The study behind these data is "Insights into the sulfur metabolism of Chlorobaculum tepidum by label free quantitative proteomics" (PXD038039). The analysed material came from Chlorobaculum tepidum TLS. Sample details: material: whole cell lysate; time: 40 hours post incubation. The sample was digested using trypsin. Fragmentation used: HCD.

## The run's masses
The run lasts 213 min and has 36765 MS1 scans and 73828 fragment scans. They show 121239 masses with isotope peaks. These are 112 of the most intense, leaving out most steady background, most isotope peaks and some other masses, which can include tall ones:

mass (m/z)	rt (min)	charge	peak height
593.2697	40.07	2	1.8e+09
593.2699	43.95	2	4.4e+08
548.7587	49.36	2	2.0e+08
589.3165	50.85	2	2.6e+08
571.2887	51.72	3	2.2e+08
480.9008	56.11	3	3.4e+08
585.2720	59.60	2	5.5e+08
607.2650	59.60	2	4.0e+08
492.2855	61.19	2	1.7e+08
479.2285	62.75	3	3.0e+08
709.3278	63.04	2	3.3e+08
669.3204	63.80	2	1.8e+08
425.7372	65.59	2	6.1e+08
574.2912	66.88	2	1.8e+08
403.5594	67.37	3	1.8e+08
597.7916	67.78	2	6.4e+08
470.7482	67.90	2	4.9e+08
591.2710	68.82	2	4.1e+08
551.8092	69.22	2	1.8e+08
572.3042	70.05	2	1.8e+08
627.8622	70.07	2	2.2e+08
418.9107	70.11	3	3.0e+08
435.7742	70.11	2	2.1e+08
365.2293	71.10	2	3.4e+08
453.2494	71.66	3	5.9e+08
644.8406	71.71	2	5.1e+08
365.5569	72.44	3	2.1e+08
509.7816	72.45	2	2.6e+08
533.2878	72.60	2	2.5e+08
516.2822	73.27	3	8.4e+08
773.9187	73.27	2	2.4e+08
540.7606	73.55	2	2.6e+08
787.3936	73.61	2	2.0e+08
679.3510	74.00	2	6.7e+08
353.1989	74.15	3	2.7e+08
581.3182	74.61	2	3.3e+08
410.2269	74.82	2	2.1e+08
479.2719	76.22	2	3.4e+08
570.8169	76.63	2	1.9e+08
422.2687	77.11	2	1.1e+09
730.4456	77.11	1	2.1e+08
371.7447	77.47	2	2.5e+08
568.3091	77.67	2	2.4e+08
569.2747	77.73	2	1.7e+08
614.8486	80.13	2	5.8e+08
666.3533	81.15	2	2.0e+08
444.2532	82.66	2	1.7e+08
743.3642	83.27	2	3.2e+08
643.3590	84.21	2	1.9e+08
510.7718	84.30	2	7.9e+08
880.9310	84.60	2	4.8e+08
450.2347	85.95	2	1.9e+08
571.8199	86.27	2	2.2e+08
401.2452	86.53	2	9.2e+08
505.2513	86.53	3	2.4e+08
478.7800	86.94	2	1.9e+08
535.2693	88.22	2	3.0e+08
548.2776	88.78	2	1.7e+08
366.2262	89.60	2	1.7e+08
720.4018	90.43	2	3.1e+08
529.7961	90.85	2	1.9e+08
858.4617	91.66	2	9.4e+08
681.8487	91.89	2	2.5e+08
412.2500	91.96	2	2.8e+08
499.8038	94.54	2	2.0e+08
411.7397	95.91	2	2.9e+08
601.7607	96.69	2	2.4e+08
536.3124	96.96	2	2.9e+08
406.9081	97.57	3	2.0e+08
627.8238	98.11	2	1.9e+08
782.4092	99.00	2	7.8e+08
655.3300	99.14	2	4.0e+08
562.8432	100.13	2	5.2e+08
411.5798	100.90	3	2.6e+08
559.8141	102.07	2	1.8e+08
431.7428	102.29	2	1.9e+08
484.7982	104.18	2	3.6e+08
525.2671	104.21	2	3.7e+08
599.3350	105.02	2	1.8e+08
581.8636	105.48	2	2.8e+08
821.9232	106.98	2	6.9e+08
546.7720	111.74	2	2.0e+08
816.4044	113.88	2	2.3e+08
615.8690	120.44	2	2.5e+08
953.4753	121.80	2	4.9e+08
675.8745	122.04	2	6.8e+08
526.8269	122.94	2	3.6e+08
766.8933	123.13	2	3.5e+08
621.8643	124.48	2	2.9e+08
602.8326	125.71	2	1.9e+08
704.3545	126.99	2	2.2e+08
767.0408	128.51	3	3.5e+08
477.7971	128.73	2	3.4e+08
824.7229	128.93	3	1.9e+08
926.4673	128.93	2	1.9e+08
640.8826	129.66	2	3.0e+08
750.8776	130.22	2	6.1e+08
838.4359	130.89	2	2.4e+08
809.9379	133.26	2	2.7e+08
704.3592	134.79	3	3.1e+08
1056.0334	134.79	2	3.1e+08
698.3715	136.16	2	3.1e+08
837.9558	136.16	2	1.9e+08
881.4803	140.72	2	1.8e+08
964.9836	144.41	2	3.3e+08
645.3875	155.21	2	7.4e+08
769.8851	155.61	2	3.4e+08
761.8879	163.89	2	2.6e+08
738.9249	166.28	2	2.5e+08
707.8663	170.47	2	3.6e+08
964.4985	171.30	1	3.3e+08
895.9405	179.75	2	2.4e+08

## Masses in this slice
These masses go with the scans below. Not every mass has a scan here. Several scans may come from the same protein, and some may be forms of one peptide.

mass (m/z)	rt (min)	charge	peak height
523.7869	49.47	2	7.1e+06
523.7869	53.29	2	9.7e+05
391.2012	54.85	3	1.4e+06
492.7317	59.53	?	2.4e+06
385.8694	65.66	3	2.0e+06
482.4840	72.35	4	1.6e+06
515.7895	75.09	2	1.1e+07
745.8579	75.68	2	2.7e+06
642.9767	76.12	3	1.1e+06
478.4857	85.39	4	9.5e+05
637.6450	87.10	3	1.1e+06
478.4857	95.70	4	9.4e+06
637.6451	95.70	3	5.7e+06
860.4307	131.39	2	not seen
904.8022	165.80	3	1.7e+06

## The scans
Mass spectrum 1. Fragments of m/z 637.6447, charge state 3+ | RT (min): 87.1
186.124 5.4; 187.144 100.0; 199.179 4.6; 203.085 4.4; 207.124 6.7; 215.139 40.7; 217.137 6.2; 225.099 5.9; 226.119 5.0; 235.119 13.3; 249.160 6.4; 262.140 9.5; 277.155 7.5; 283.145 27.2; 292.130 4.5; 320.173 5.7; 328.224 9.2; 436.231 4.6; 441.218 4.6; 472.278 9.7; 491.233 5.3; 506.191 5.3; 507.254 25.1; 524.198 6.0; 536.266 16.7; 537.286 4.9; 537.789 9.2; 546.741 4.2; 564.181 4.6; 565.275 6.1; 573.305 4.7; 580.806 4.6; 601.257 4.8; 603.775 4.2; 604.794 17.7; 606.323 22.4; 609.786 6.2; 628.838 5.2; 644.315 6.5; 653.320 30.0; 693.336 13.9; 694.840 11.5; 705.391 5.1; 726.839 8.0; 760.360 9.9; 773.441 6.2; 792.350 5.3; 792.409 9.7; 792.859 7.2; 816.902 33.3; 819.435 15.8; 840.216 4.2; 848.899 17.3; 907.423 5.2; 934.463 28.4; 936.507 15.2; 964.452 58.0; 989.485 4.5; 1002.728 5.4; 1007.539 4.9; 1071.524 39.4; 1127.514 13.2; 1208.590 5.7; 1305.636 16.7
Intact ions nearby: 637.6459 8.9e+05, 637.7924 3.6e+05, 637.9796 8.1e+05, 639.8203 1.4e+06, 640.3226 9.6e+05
Interpretation: TLLMM(ox)PHHDNVVSTSGR, probability 0.95
Assignments:
187.14  a2
207.12  internal PH-CO
215.14  b2
235.12  internal PH
328.22  b3
507.25  y5
536.27  y10(2+)
603.78  b10(2+)
604.79  y11(2+)
606.32  y6
644.32  y12-H2O(2+)
694.84  y13-CH4SO(2+)
705.39  y7
726.84  y13(2+)
816.90  y15-CH4SO(2+)
819.44  y8
848.90  y15(2+)
934.46  y9
1071.52  y10
1208.59  y11
1305.64  y12

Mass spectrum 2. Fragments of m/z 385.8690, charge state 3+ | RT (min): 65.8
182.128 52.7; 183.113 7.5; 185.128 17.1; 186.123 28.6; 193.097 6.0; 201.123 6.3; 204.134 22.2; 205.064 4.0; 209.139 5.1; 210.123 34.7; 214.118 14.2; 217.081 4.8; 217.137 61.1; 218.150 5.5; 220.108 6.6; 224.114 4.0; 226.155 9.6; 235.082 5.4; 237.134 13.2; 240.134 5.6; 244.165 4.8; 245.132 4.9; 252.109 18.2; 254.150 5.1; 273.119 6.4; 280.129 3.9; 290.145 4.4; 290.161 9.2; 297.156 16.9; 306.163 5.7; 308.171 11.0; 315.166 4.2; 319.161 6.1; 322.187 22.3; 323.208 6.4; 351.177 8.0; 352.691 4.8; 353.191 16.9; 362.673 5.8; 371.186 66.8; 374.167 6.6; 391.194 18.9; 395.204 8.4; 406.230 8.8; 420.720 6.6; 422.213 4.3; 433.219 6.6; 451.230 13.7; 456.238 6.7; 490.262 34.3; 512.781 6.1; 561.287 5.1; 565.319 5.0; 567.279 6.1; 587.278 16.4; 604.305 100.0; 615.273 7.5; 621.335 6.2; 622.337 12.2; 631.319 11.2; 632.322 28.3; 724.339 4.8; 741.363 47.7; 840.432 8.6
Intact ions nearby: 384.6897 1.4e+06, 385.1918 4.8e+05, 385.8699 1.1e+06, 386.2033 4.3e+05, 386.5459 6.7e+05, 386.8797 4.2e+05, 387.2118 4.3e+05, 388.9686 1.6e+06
Interpretation: MLAVHNVTDR, probability 0.99
Assignments:
183.11  internal VT-H2O
185.13  internal LA
186.12  internal NV-CO
201.12  internal VT
209.14  internal VH-CO
214.12  internal NV
217.08  internal TD
217.14  a2
224.11  internal HN-CO
237.13  internal VH
245.13  b2
252.11  internal HN
273.12  y2-NH3
290.15  y2
297.16  internal NVT-H2O
308.17  internal AVH
315.17  internal NVT
351.18  internal VHN
362.67  y6-NH3(2+)
371.19  y6(2+)
374.17  y3-NH3
391.19  y3
420.72  y7(2+)
422.21  internal AVHN
456.24  y8(2+)
490.26  y4
512.78  y9(2+)
587.28  y5-NH3
604.31  y5
724.34  y6-NH3
741.36  y6
840.43  y7

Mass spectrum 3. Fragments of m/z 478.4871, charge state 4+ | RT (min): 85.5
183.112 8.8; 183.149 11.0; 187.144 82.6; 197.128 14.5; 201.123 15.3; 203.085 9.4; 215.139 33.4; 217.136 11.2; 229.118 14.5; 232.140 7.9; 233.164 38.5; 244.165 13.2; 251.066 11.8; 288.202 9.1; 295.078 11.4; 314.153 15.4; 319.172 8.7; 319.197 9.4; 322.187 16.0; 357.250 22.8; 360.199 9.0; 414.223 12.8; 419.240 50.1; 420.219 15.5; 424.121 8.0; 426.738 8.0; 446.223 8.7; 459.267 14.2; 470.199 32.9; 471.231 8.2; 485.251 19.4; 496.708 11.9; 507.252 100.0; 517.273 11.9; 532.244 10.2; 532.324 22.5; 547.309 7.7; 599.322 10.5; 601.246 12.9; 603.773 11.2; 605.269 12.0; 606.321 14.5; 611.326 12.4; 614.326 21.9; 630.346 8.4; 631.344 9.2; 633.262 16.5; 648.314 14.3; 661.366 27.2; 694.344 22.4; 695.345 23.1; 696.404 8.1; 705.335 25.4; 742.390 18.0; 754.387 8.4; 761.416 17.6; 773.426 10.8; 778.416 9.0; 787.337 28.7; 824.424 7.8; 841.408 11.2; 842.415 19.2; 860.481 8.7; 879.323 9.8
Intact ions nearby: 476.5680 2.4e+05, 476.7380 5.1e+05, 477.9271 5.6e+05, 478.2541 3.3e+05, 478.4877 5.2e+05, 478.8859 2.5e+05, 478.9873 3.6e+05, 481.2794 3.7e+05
Same neutral mass as scan 1, at another charge, but 2 min earlier. Shared peaks include scan 1's b2, b10(2+), y5 and y6.
Interpretation: TLLMM(ox)PHHDNVVSTSGR, probability 0.70; else TLLM(ox)MPHHDNVVSTSGR, probability 0.25
The site of the modification is ambiguous.
Assignments, taking the likeliest candidate:
187.14  a2
197.13  b2-H2O
215.14  b2
232.14  y2
319.17  y3
420.22  y4
459.27  b4
507.25  y5
601.25  internal PHHDN
603.77  b10(2+)
606.32  y6
Apparently also in the isolation window: LFM(ox)DITAK (2+, m/z 477.75): y3 319.20, y5 547.31, y6 694.34, y7 841.41

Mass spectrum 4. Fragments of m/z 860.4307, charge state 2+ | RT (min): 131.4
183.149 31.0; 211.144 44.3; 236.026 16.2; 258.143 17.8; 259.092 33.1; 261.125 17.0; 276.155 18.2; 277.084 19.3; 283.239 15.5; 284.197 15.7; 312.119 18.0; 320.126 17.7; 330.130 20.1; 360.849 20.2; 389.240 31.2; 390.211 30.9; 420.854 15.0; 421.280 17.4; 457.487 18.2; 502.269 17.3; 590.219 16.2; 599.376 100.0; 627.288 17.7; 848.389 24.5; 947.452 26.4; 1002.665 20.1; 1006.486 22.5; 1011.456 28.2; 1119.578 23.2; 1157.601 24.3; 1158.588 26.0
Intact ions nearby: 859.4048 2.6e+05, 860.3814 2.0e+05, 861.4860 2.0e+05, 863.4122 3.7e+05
Interpretation: AVEEATLM(ox)EMPLLEK, probability 0.50; else AVEEATLMEM(ox)PLLEK, probability 0.40
The site of the modification is ambiguous.
Assignments, taking the likeliest candidate:
258.14  y2-H2O
276.16  y2
312.12  internal EEA-H2O
330.13  internal EEA
389.24  y3
599.38  y5
1006.49  y8
1119.58  y9

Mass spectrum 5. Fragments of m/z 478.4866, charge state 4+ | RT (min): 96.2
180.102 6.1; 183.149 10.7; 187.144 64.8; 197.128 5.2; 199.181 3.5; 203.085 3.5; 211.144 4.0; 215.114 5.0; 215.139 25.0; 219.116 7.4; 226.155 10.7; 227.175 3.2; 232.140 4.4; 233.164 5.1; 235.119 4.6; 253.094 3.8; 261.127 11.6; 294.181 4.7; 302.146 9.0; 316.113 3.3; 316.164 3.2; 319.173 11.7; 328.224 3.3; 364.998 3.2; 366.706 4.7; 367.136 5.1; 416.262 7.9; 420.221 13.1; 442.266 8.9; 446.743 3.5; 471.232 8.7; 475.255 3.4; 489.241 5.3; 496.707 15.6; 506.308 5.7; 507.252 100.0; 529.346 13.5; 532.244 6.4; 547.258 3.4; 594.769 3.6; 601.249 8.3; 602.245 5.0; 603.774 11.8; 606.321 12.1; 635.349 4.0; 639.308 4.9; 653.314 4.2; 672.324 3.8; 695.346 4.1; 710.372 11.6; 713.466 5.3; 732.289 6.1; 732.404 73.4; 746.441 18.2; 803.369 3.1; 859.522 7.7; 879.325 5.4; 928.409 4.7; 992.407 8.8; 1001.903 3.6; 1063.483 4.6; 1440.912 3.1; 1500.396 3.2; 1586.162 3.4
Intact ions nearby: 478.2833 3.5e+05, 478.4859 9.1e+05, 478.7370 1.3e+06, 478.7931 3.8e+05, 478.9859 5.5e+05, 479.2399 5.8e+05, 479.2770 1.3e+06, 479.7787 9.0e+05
Same neutral mass as scan 1, at another charge, but 9 min later. A modification may sit on another residue here, which would move the fragments between the two sites. Shared peaks include scan 1's b2, b3, b10(2+), y5 and y6.
Interpretation: TLLM(ox)MPHHDNVVSTSGR, probability 0.75; else TLLMM(ox)PHHDNVVSTSGR, probability 0.25
The site of the modification is ambiguous.
Assignments, taking the likeliest candidate:
187.14  a2
197.13  b2-H2O
199.18  internal LL-CO
215.11  y2-NH3
215.14  b2
227.18  internal LL
232.14  y2
235.12  internal PH
253.09  internal HD
261.13  internal LM(ox)
302.15  y3-NH3
319.17  y3
328.22  b3
367.14  internal HDN
420.22  y4
475.26  b4
489.24  b8(2+)
507.25  y5
594.77  b10-H2O(2+)
601.25  internal PHHDN
603.77  b10(2+)
606.32  y6
653.31  b11(2+)

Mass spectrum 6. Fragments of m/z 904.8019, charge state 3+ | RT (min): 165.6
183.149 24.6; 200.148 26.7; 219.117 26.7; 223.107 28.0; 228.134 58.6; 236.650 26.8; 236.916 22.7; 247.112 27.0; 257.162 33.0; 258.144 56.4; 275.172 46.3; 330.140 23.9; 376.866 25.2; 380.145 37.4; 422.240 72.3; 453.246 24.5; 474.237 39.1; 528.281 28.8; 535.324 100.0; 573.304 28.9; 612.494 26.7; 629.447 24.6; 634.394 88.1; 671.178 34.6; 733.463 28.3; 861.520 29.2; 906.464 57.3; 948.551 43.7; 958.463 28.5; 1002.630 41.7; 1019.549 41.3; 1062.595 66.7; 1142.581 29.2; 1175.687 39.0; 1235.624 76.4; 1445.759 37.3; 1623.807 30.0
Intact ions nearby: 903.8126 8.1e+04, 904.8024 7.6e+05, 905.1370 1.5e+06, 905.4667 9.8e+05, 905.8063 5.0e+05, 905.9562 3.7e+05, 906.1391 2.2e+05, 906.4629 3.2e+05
Interpretation: LNVM(ox)VADQASTYDILNSQVVLFQK, probability 0.99
Assignments:
219.12  internal VM(ox)-CO
228.13  b2
247.11  internal VM(ox)
257.16  y2-H2O
258.14  y2-NH3
275.17  y2
330.14  internal NSQ
380.15  internal TYD
422.24  y3
474.24  b4
535.32  y4
573.30  b5
634.39  y5
733.46  y6
861.52  y7
948.55  y8
958.46  b9
1062.60  y9
1175.69  y10
Apparently also in the isolation window: SYNPISEIGEFGLIDR (2+, m/z 905.46): y8 906.46, y9 1019.55, y11 1235.62, y13 1445.76

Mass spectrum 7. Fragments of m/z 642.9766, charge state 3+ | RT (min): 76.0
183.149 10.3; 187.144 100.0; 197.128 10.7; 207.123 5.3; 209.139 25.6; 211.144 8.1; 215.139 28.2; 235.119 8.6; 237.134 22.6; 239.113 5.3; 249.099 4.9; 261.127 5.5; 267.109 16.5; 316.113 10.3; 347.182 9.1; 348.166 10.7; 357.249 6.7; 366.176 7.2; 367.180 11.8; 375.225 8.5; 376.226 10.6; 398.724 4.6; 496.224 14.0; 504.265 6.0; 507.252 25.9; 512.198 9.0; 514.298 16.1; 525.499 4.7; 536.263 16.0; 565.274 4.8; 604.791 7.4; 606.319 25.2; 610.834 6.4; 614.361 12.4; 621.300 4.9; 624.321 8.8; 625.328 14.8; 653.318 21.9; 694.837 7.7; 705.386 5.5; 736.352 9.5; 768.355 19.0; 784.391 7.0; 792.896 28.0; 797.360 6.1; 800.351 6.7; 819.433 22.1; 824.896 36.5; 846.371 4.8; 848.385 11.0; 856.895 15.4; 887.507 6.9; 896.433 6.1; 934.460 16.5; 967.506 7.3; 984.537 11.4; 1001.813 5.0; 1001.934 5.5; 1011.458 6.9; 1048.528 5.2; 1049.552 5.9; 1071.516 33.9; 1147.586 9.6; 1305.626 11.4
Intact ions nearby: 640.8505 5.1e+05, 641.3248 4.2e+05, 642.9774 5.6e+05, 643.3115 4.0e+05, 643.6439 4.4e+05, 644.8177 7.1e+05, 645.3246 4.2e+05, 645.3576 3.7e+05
Compared with scan 1, the neutral mass is about 16.00 Da heavier. The peaks in common include scan 1's y6, y7, y8, y9, y10, y10(2+), y11(2+) and y12. Moved by the same mass, divided by the ion's charge: scan 1's y15(2+) to 856.90.
Interpretation: TLLM(ox)M(ox)PHHDNVVSTSGR, probability 0.99
Assignments:
187.14  a2
197.13  b2-H2O
207.12  internal PH-CO
215.14  b2
235.12  internal PH
261.13  internal LM(ox)
507.25  y5
536.26  y10(2+)
604.79  y11(2+)
606.32  y6
653.32  y12(2+)
705.39  y7
768.36  y14-CH4SO(2+)
800.35  y14(2+)
819.43  y8
824.90  y15-CH4SO(2+)
856.90  y15(2+)
934.46  y9
1071.52  y10
1305.63  y12

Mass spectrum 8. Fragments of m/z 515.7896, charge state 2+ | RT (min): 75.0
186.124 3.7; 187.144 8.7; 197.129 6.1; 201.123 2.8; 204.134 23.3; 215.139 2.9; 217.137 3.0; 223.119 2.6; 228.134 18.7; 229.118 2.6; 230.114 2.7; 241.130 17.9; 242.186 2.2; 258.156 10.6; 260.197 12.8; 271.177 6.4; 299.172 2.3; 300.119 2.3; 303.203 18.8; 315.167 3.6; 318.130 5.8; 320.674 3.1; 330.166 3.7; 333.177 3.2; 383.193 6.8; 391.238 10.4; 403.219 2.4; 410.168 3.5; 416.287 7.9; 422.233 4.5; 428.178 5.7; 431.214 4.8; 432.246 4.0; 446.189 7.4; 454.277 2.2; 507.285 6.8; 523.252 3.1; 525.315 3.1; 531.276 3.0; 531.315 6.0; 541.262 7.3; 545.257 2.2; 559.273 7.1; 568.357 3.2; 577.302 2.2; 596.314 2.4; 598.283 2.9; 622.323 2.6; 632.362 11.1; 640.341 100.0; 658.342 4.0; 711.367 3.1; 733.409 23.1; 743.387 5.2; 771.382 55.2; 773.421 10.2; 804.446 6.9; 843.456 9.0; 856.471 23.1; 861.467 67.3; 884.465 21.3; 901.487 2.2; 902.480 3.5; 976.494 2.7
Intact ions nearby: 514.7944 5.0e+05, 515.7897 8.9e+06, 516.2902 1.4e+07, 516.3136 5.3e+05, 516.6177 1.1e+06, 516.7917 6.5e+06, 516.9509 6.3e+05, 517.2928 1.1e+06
Interpretation: TRPVADMLK, probability 0.99
Assignments:
197.13  internal PV
241.13  b2-NH3
242.19  y2-H2O
258.16  b2
260.20  y2
320.67  b6(2+)
383.19  internal PVAD
391.24  y3
454.28  b4
525.32  b5
577.30  y5
640.34  b6
743.39  a7
771.38  b7
773.42  y7
856.47  a8
884.47  b8
Apparently also in the isolation window: GIGATTDIVGK (2+, m/z 516.29): y2 204.13, b3 228.13, b4 299.17, y3 303.20, y4 416.29, y5 531.32, y6 632.36, y7 733.41, y8 804.45, y9 861.47

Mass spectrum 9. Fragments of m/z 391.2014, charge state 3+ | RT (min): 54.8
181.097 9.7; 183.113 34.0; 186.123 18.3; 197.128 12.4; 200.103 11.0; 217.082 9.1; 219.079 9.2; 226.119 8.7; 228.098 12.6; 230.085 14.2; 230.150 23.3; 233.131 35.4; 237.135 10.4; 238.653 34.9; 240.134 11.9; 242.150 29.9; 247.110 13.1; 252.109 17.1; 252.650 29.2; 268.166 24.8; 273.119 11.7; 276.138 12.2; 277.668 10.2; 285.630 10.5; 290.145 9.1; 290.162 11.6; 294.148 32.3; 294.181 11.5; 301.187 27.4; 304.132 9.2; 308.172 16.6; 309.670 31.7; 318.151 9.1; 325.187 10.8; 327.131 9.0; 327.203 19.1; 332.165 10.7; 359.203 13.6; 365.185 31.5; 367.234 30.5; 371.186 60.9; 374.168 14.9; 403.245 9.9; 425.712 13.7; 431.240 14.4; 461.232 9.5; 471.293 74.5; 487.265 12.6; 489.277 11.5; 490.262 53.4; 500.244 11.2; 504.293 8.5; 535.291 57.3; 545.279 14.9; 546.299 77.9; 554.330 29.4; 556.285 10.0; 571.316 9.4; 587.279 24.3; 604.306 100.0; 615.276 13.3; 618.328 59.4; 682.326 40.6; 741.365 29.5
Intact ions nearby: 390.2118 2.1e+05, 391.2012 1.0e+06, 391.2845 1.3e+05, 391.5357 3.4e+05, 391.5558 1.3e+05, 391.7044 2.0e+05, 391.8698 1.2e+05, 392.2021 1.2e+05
Against scan 2, this peptide measures about 16.00 Da heavier. Shared peaks include that scan's y2, y4, y5, y6 and y6(2+).
Interpretation: M(ox)LAVHNVTDR, probability 0.99
Assignments:
197.13  b2-CH4SO
233.13  a2
268.17  b3-CH4SO
273.12  y2-NH3
290.15  y2
308.17  internal AVH
332.17  b3
367.23  b4-CH4SO
371.19  y6(2+)
374.17  y3-NH3
490.26  y4
504.29  b5-CH4SO
587.28  y5-NH3
604.31  y5
741.37  y6
Apparently also in the isolation window: VM(ox)GLAM(ox)K (2+, m/z 391.20): b2 247.11, y2 294.15, b3 304.13, y3 365.19, y5 535.29, y6 682.33

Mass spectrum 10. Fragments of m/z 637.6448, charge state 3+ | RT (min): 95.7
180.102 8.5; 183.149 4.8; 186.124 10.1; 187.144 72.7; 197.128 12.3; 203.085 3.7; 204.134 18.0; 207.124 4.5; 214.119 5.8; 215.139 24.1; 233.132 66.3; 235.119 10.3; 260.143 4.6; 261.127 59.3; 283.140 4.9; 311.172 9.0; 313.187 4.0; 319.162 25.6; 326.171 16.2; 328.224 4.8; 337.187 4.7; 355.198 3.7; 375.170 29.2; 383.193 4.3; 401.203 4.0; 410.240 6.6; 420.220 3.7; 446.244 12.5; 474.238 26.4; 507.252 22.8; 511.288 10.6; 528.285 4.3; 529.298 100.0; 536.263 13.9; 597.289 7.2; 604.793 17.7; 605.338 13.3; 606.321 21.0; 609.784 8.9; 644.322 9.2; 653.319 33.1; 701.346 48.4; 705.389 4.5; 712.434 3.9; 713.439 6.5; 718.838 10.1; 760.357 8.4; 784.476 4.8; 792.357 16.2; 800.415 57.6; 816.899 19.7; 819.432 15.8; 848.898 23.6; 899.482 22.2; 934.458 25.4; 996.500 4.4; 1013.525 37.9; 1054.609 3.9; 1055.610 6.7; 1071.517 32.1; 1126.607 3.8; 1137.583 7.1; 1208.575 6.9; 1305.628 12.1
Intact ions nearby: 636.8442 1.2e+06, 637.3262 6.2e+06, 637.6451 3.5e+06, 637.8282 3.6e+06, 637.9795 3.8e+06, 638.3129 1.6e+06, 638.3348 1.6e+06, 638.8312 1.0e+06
The same precursor as scan 1, but 9 min later. A modification may sit on another residue here, which would move the fragments between the two sites. Recurring here: that scan's y7, y8, y9, y10, y10(2+), y11, y11(2+) and y15(2+).
Interpretation: TLLM(ox)MPHHDNVVSTSGR, probability 0.95
Assignments:
187.14  a2
197.13  b2-H2O
215.14  b2
313.19  internal NVV
328.22  b3
420.22  y4
507.25  y5
536.26  y10(2+)
604.79  y11(2+)
606.32  y6
705.39  y7
718.84  y13(2+)
760.36  y14-CH4SO(2+)
792.36  y14(2+)
816.90  y15-CH4SO(2+)
819.43  y8
848.90  y15(2+)
934.46  y9
1071.52  y10
1208.58  y11
Apparently also in the isolation window: M(ox)LNVVGDPIDGK (2+, m/z 637.33): y2 204.13, b2 261.13, y3 319.16, b3 375.17, b4 474.24, y5 529.30, y6 644.32, y7 701.35, y8 800.42, y9 899.48, y10 1013.53, y11 1126.61

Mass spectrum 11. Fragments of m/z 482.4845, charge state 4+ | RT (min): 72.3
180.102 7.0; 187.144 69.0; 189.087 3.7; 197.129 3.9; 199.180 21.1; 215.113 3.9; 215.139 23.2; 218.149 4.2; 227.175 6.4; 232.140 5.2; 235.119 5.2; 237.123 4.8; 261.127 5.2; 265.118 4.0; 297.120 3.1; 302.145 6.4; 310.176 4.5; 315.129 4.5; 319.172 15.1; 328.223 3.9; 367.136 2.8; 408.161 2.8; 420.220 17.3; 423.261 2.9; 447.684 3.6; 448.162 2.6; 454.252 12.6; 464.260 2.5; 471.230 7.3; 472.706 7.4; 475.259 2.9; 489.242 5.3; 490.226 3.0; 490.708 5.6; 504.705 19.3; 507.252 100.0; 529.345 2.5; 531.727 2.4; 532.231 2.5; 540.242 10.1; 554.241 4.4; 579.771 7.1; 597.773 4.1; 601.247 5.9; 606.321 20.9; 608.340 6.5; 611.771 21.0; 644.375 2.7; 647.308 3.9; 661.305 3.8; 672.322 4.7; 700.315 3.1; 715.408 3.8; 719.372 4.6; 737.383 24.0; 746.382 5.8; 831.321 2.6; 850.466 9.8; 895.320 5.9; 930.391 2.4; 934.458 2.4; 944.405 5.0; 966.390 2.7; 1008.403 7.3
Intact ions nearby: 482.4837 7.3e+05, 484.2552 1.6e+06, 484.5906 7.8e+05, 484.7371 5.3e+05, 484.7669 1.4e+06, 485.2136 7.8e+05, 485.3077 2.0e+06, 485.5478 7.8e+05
The same neutral mass as scan 7, in a different charge state, but 4 min earlier. Recurring here: scan 7's b2, y5, y6 and y9.
Interpretation: TLLM(ox)M(ox)PHHDNVVSTSGR, probability 0.99
Assignments:
187.14  a2
189.09  internal ST
197.13  b2-H2O
199.18  internal LL-CO
215.11  y2-NH3
215.14  b2
227.18  internal LL
232.14  y2
235.12  internal PH
261.13  internal LM(ox)
302.15  y3-NH3
319.17  y3
328.22  b3
367.14  internal HDN
408.16  internal LM(ox)M(ox)
420.22  y4
475.26  b4
489.24  y5-H2O
490.23  y5-NH3
507.25  y5
601.25  internal PHHDN
606.32  y6
611.77  b10(2+)
661.31  b11(2+)
700.32  internal PHHDNV
934.46  y9

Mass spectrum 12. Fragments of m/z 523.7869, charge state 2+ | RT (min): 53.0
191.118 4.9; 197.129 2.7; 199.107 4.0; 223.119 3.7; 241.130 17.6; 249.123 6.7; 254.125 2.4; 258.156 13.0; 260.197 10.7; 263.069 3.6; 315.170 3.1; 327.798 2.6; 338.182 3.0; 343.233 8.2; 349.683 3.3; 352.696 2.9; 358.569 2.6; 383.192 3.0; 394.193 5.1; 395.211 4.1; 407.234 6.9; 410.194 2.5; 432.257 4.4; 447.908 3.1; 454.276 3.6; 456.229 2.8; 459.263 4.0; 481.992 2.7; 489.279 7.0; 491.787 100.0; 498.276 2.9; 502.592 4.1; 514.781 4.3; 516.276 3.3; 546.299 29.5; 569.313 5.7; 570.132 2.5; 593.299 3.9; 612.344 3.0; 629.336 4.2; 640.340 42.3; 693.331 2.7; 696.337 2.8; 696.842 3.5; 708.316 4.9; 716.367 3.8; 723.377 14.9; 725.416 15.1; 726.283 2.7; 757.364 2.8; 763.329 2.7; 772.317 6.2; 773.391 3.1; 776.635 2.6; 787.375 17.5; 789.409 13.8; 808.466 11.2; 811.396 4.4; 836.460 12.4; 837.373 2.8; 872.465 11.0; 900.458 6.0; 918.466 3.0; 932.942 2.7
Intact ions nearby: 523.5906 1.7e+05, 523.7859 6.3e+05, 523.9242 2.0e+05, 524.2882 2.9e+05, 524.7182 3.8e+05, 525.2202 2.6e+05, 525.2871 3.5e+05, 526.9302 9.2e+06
Against scan 8, this peptide measures about 15.99 Da heavier. The peaks in common include scan 8's b2, b4, b6 and y2. Moved by the same mass: scan 8's b7 to 787.38, b8 to 900.46, y3 to 407.23, y5 to 593.30, y7 to 789.41.
Interpretation: TRPVADM(ox)LK, probability 0.99
Assignments:
241.13  b2-NH3
258.16  b2
260.20  y2
338.18  b3-NH3
343.23  y3-CH4SO
383.19  internal PVAD
394.19  b7(2+)
395.21  y7(2+)
407.23  y3
454.28  b4
491.79  p-CH4SO(2+)
514.78  p-H2O(2+)
593.30  y5
612.34  a6
640.34  b6
723.38  b7-CH4SO
725.42  y7-CH4SO
787.38  b7
789.41  y7
836.46  b8-CH4SO
872.47  a8
900.46  b8

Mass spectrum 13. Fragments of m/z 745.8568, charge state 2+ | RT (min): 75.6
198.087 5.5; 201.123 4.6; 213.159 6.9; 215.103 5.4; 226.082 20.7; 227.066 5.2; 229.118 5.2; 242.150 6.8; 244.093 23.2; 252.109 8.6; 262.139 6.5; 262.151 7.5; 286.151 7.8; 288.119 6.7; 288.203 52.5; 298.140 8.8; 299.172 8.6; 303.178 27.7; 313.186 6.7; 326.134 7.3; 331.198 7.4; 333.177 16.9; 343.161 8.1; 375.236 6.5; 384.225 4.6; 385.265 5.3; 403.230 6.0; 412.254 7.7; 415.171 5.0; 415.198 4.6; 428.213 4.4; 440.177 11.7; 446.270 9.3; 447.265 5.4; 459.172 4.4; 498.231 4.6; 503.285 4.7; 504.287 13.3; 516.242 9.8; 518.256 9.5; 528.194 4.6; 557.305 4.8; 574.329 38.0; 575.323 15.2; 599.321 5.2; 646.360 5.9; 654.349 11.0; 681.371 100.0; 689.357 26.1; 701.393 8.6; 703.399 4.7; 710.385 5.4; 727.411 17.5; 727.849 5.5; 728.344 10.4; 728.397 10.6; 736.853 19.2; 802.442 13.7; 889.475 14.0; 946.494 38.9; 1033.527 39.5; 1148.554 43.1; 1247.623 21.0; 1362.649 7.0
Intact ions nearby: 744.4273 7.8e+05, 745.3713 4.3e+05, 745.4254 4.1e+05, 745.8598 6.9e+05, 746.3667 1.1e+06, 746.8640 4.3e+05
Interpretation: QDVDSGSIDQAISR, probability 0.99
Assignments:
201.12  internal SI
215.10  internal DV
226.08  b2-H2O
227.07  b2-NH3
229.12  internal ID
244.09  b2
262.15  y2
313.19  internal QAI
326.13  b3-NH3
343.16  b3
375.24  y3
428.21  internal IDQA
440.18  b4-H2O
446.27  y4
528.19  b5-NH3
557.31  y5-NH3
574.33  y5
689.36  y6
736.85  p-H2O(2+)
802.44  y7
889.48  y8
946.49  y9
1033.53  y10
1148.55  y11
1247.62  y12
1362.65  y13

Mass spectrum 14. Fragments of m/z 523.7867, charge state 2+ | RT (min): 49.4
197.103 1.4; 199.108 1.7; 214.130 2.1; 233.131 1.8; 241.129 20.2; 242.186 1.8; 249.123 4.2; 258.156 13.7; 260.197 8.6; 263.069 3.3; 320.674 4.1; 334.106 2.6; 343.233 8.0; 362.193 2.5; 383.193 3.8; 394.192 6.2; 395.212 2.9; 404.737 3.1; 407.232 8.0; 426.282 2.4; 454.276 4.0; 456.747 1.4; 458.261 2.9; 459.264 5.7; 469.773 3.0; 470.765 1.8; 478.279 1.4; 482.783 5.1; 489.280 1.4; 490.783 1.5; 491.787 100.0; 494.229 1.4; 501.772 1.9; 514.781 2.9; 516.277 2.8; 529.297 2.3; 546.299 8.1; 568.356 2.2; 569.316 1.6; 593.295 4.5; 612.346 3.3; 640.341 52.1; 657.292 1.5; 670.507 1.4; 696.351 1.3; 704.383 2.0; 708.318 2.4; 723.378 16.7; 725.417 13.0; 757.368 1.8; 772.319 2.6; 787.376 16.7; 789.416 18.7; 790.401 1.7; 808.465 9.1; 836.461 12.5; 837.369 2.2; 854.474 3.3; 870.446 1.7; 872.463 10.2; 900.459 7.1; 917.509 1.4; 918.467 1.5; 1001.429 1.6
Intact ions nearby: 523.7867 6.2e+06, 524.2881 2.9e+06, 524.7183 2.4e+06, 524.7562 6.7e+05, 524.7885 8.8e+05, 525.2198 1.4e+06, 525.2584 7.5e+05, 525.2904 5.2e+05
The same precursor as scan 12, but 4 min earlier. The peaks in common include scan 12's b7, b7(2+), b8, y2, y3, y5, y7 and y7(2+).
Interpretation: TRPVADM(ox)LK, probability 0.99
Assignments:
241.13  b2-NH3
242.19  y2-H2O
258.16  b2
260.20  y2
320.67  b6(2+)
334.11  internal ADM(ox)
343.23  y3-CH4SO
383.19  internal PVAD
394.19  b7(2+)
395.21  y7(2+)
407.23  y3
426.28  a4
454.28  b4
458.26  y4-CH4SO
491.79  p-CH4SO(2+)
514.78  p-H2O(2+)
529.30  y5-CH4SO
593.30  y5
612.35  a6
640.34  b6
723.38  b7-CH4SO
725.42  y7-CH4SO
787.38  b7
789.42  y7
836.46  b8-CH4SO
872.46  a8
900.46  b8

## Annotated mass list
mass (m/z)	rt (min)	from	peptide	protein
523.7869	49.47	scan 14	TRPVADM(ox)LK	rplD
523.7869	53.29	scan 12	TRPVADM(ox)LK	rplD
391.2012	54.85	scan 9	M(ox)LAVHNVTDR	MotA/TolQ/ExbB proton channel family protein (Q8KC40)
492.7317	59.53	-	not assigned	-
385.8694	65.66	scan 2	MLAVHNVTDR	MotA/TolQ/ExbB proton channel family protein (Q8KC40)
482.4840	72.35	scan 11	TLLM(ox)M(ox)PHHDNVVSTSGR	rplD
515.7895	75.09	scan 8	TRPVADMLK	rplD
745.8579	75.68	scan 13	QDVDSGSIDQAISR	MotA/TolQ/ExbB proton channel family protein (Q8KC40)
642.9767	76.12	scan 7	TLLM(ox)M(ox)PHHDNVVSTSGR	rplD
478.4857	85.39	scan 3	TLLMM(ox)PHHDNVVSTSGR (site uncertain)	rplD
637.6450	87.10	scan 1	TLLMM(ox)PHHDNVVSTSGR	rplD
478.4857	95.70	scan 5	TLLM(ox)MPHHDNVVSTSGR (site uncertain)	rplD
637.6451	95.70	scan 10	TLLM(ox)MPHHDNVVSTSGR	rplD
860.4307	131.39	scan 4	AVEEATLM(ox)EMPLLEK (site uncertain)	MotA/TolQ/ExbB proton channel family protein (Q8KC40)
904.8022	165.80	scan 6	LNVM(ox)VADQASTYDILNSQVVLFQK	rplD

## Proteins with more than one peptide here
- Scans 1, 3, 5, 6, 7, 8, 10, 11, 12 and 14: 3 peptides of Large ribosomal subunit protein uL4 (rplD, Q8KAH3). These scans cover residues 136-144, 153-169 and 174-197 of its 208 residues.
- Scans 2, 4, 9 and 13: 3 peptides of MotA/TolQ/ExbB proton channel family protein (CT1586, Q8KC40). These scans cover residues 83-96, 117-126 and 136-150 of its 247 residues.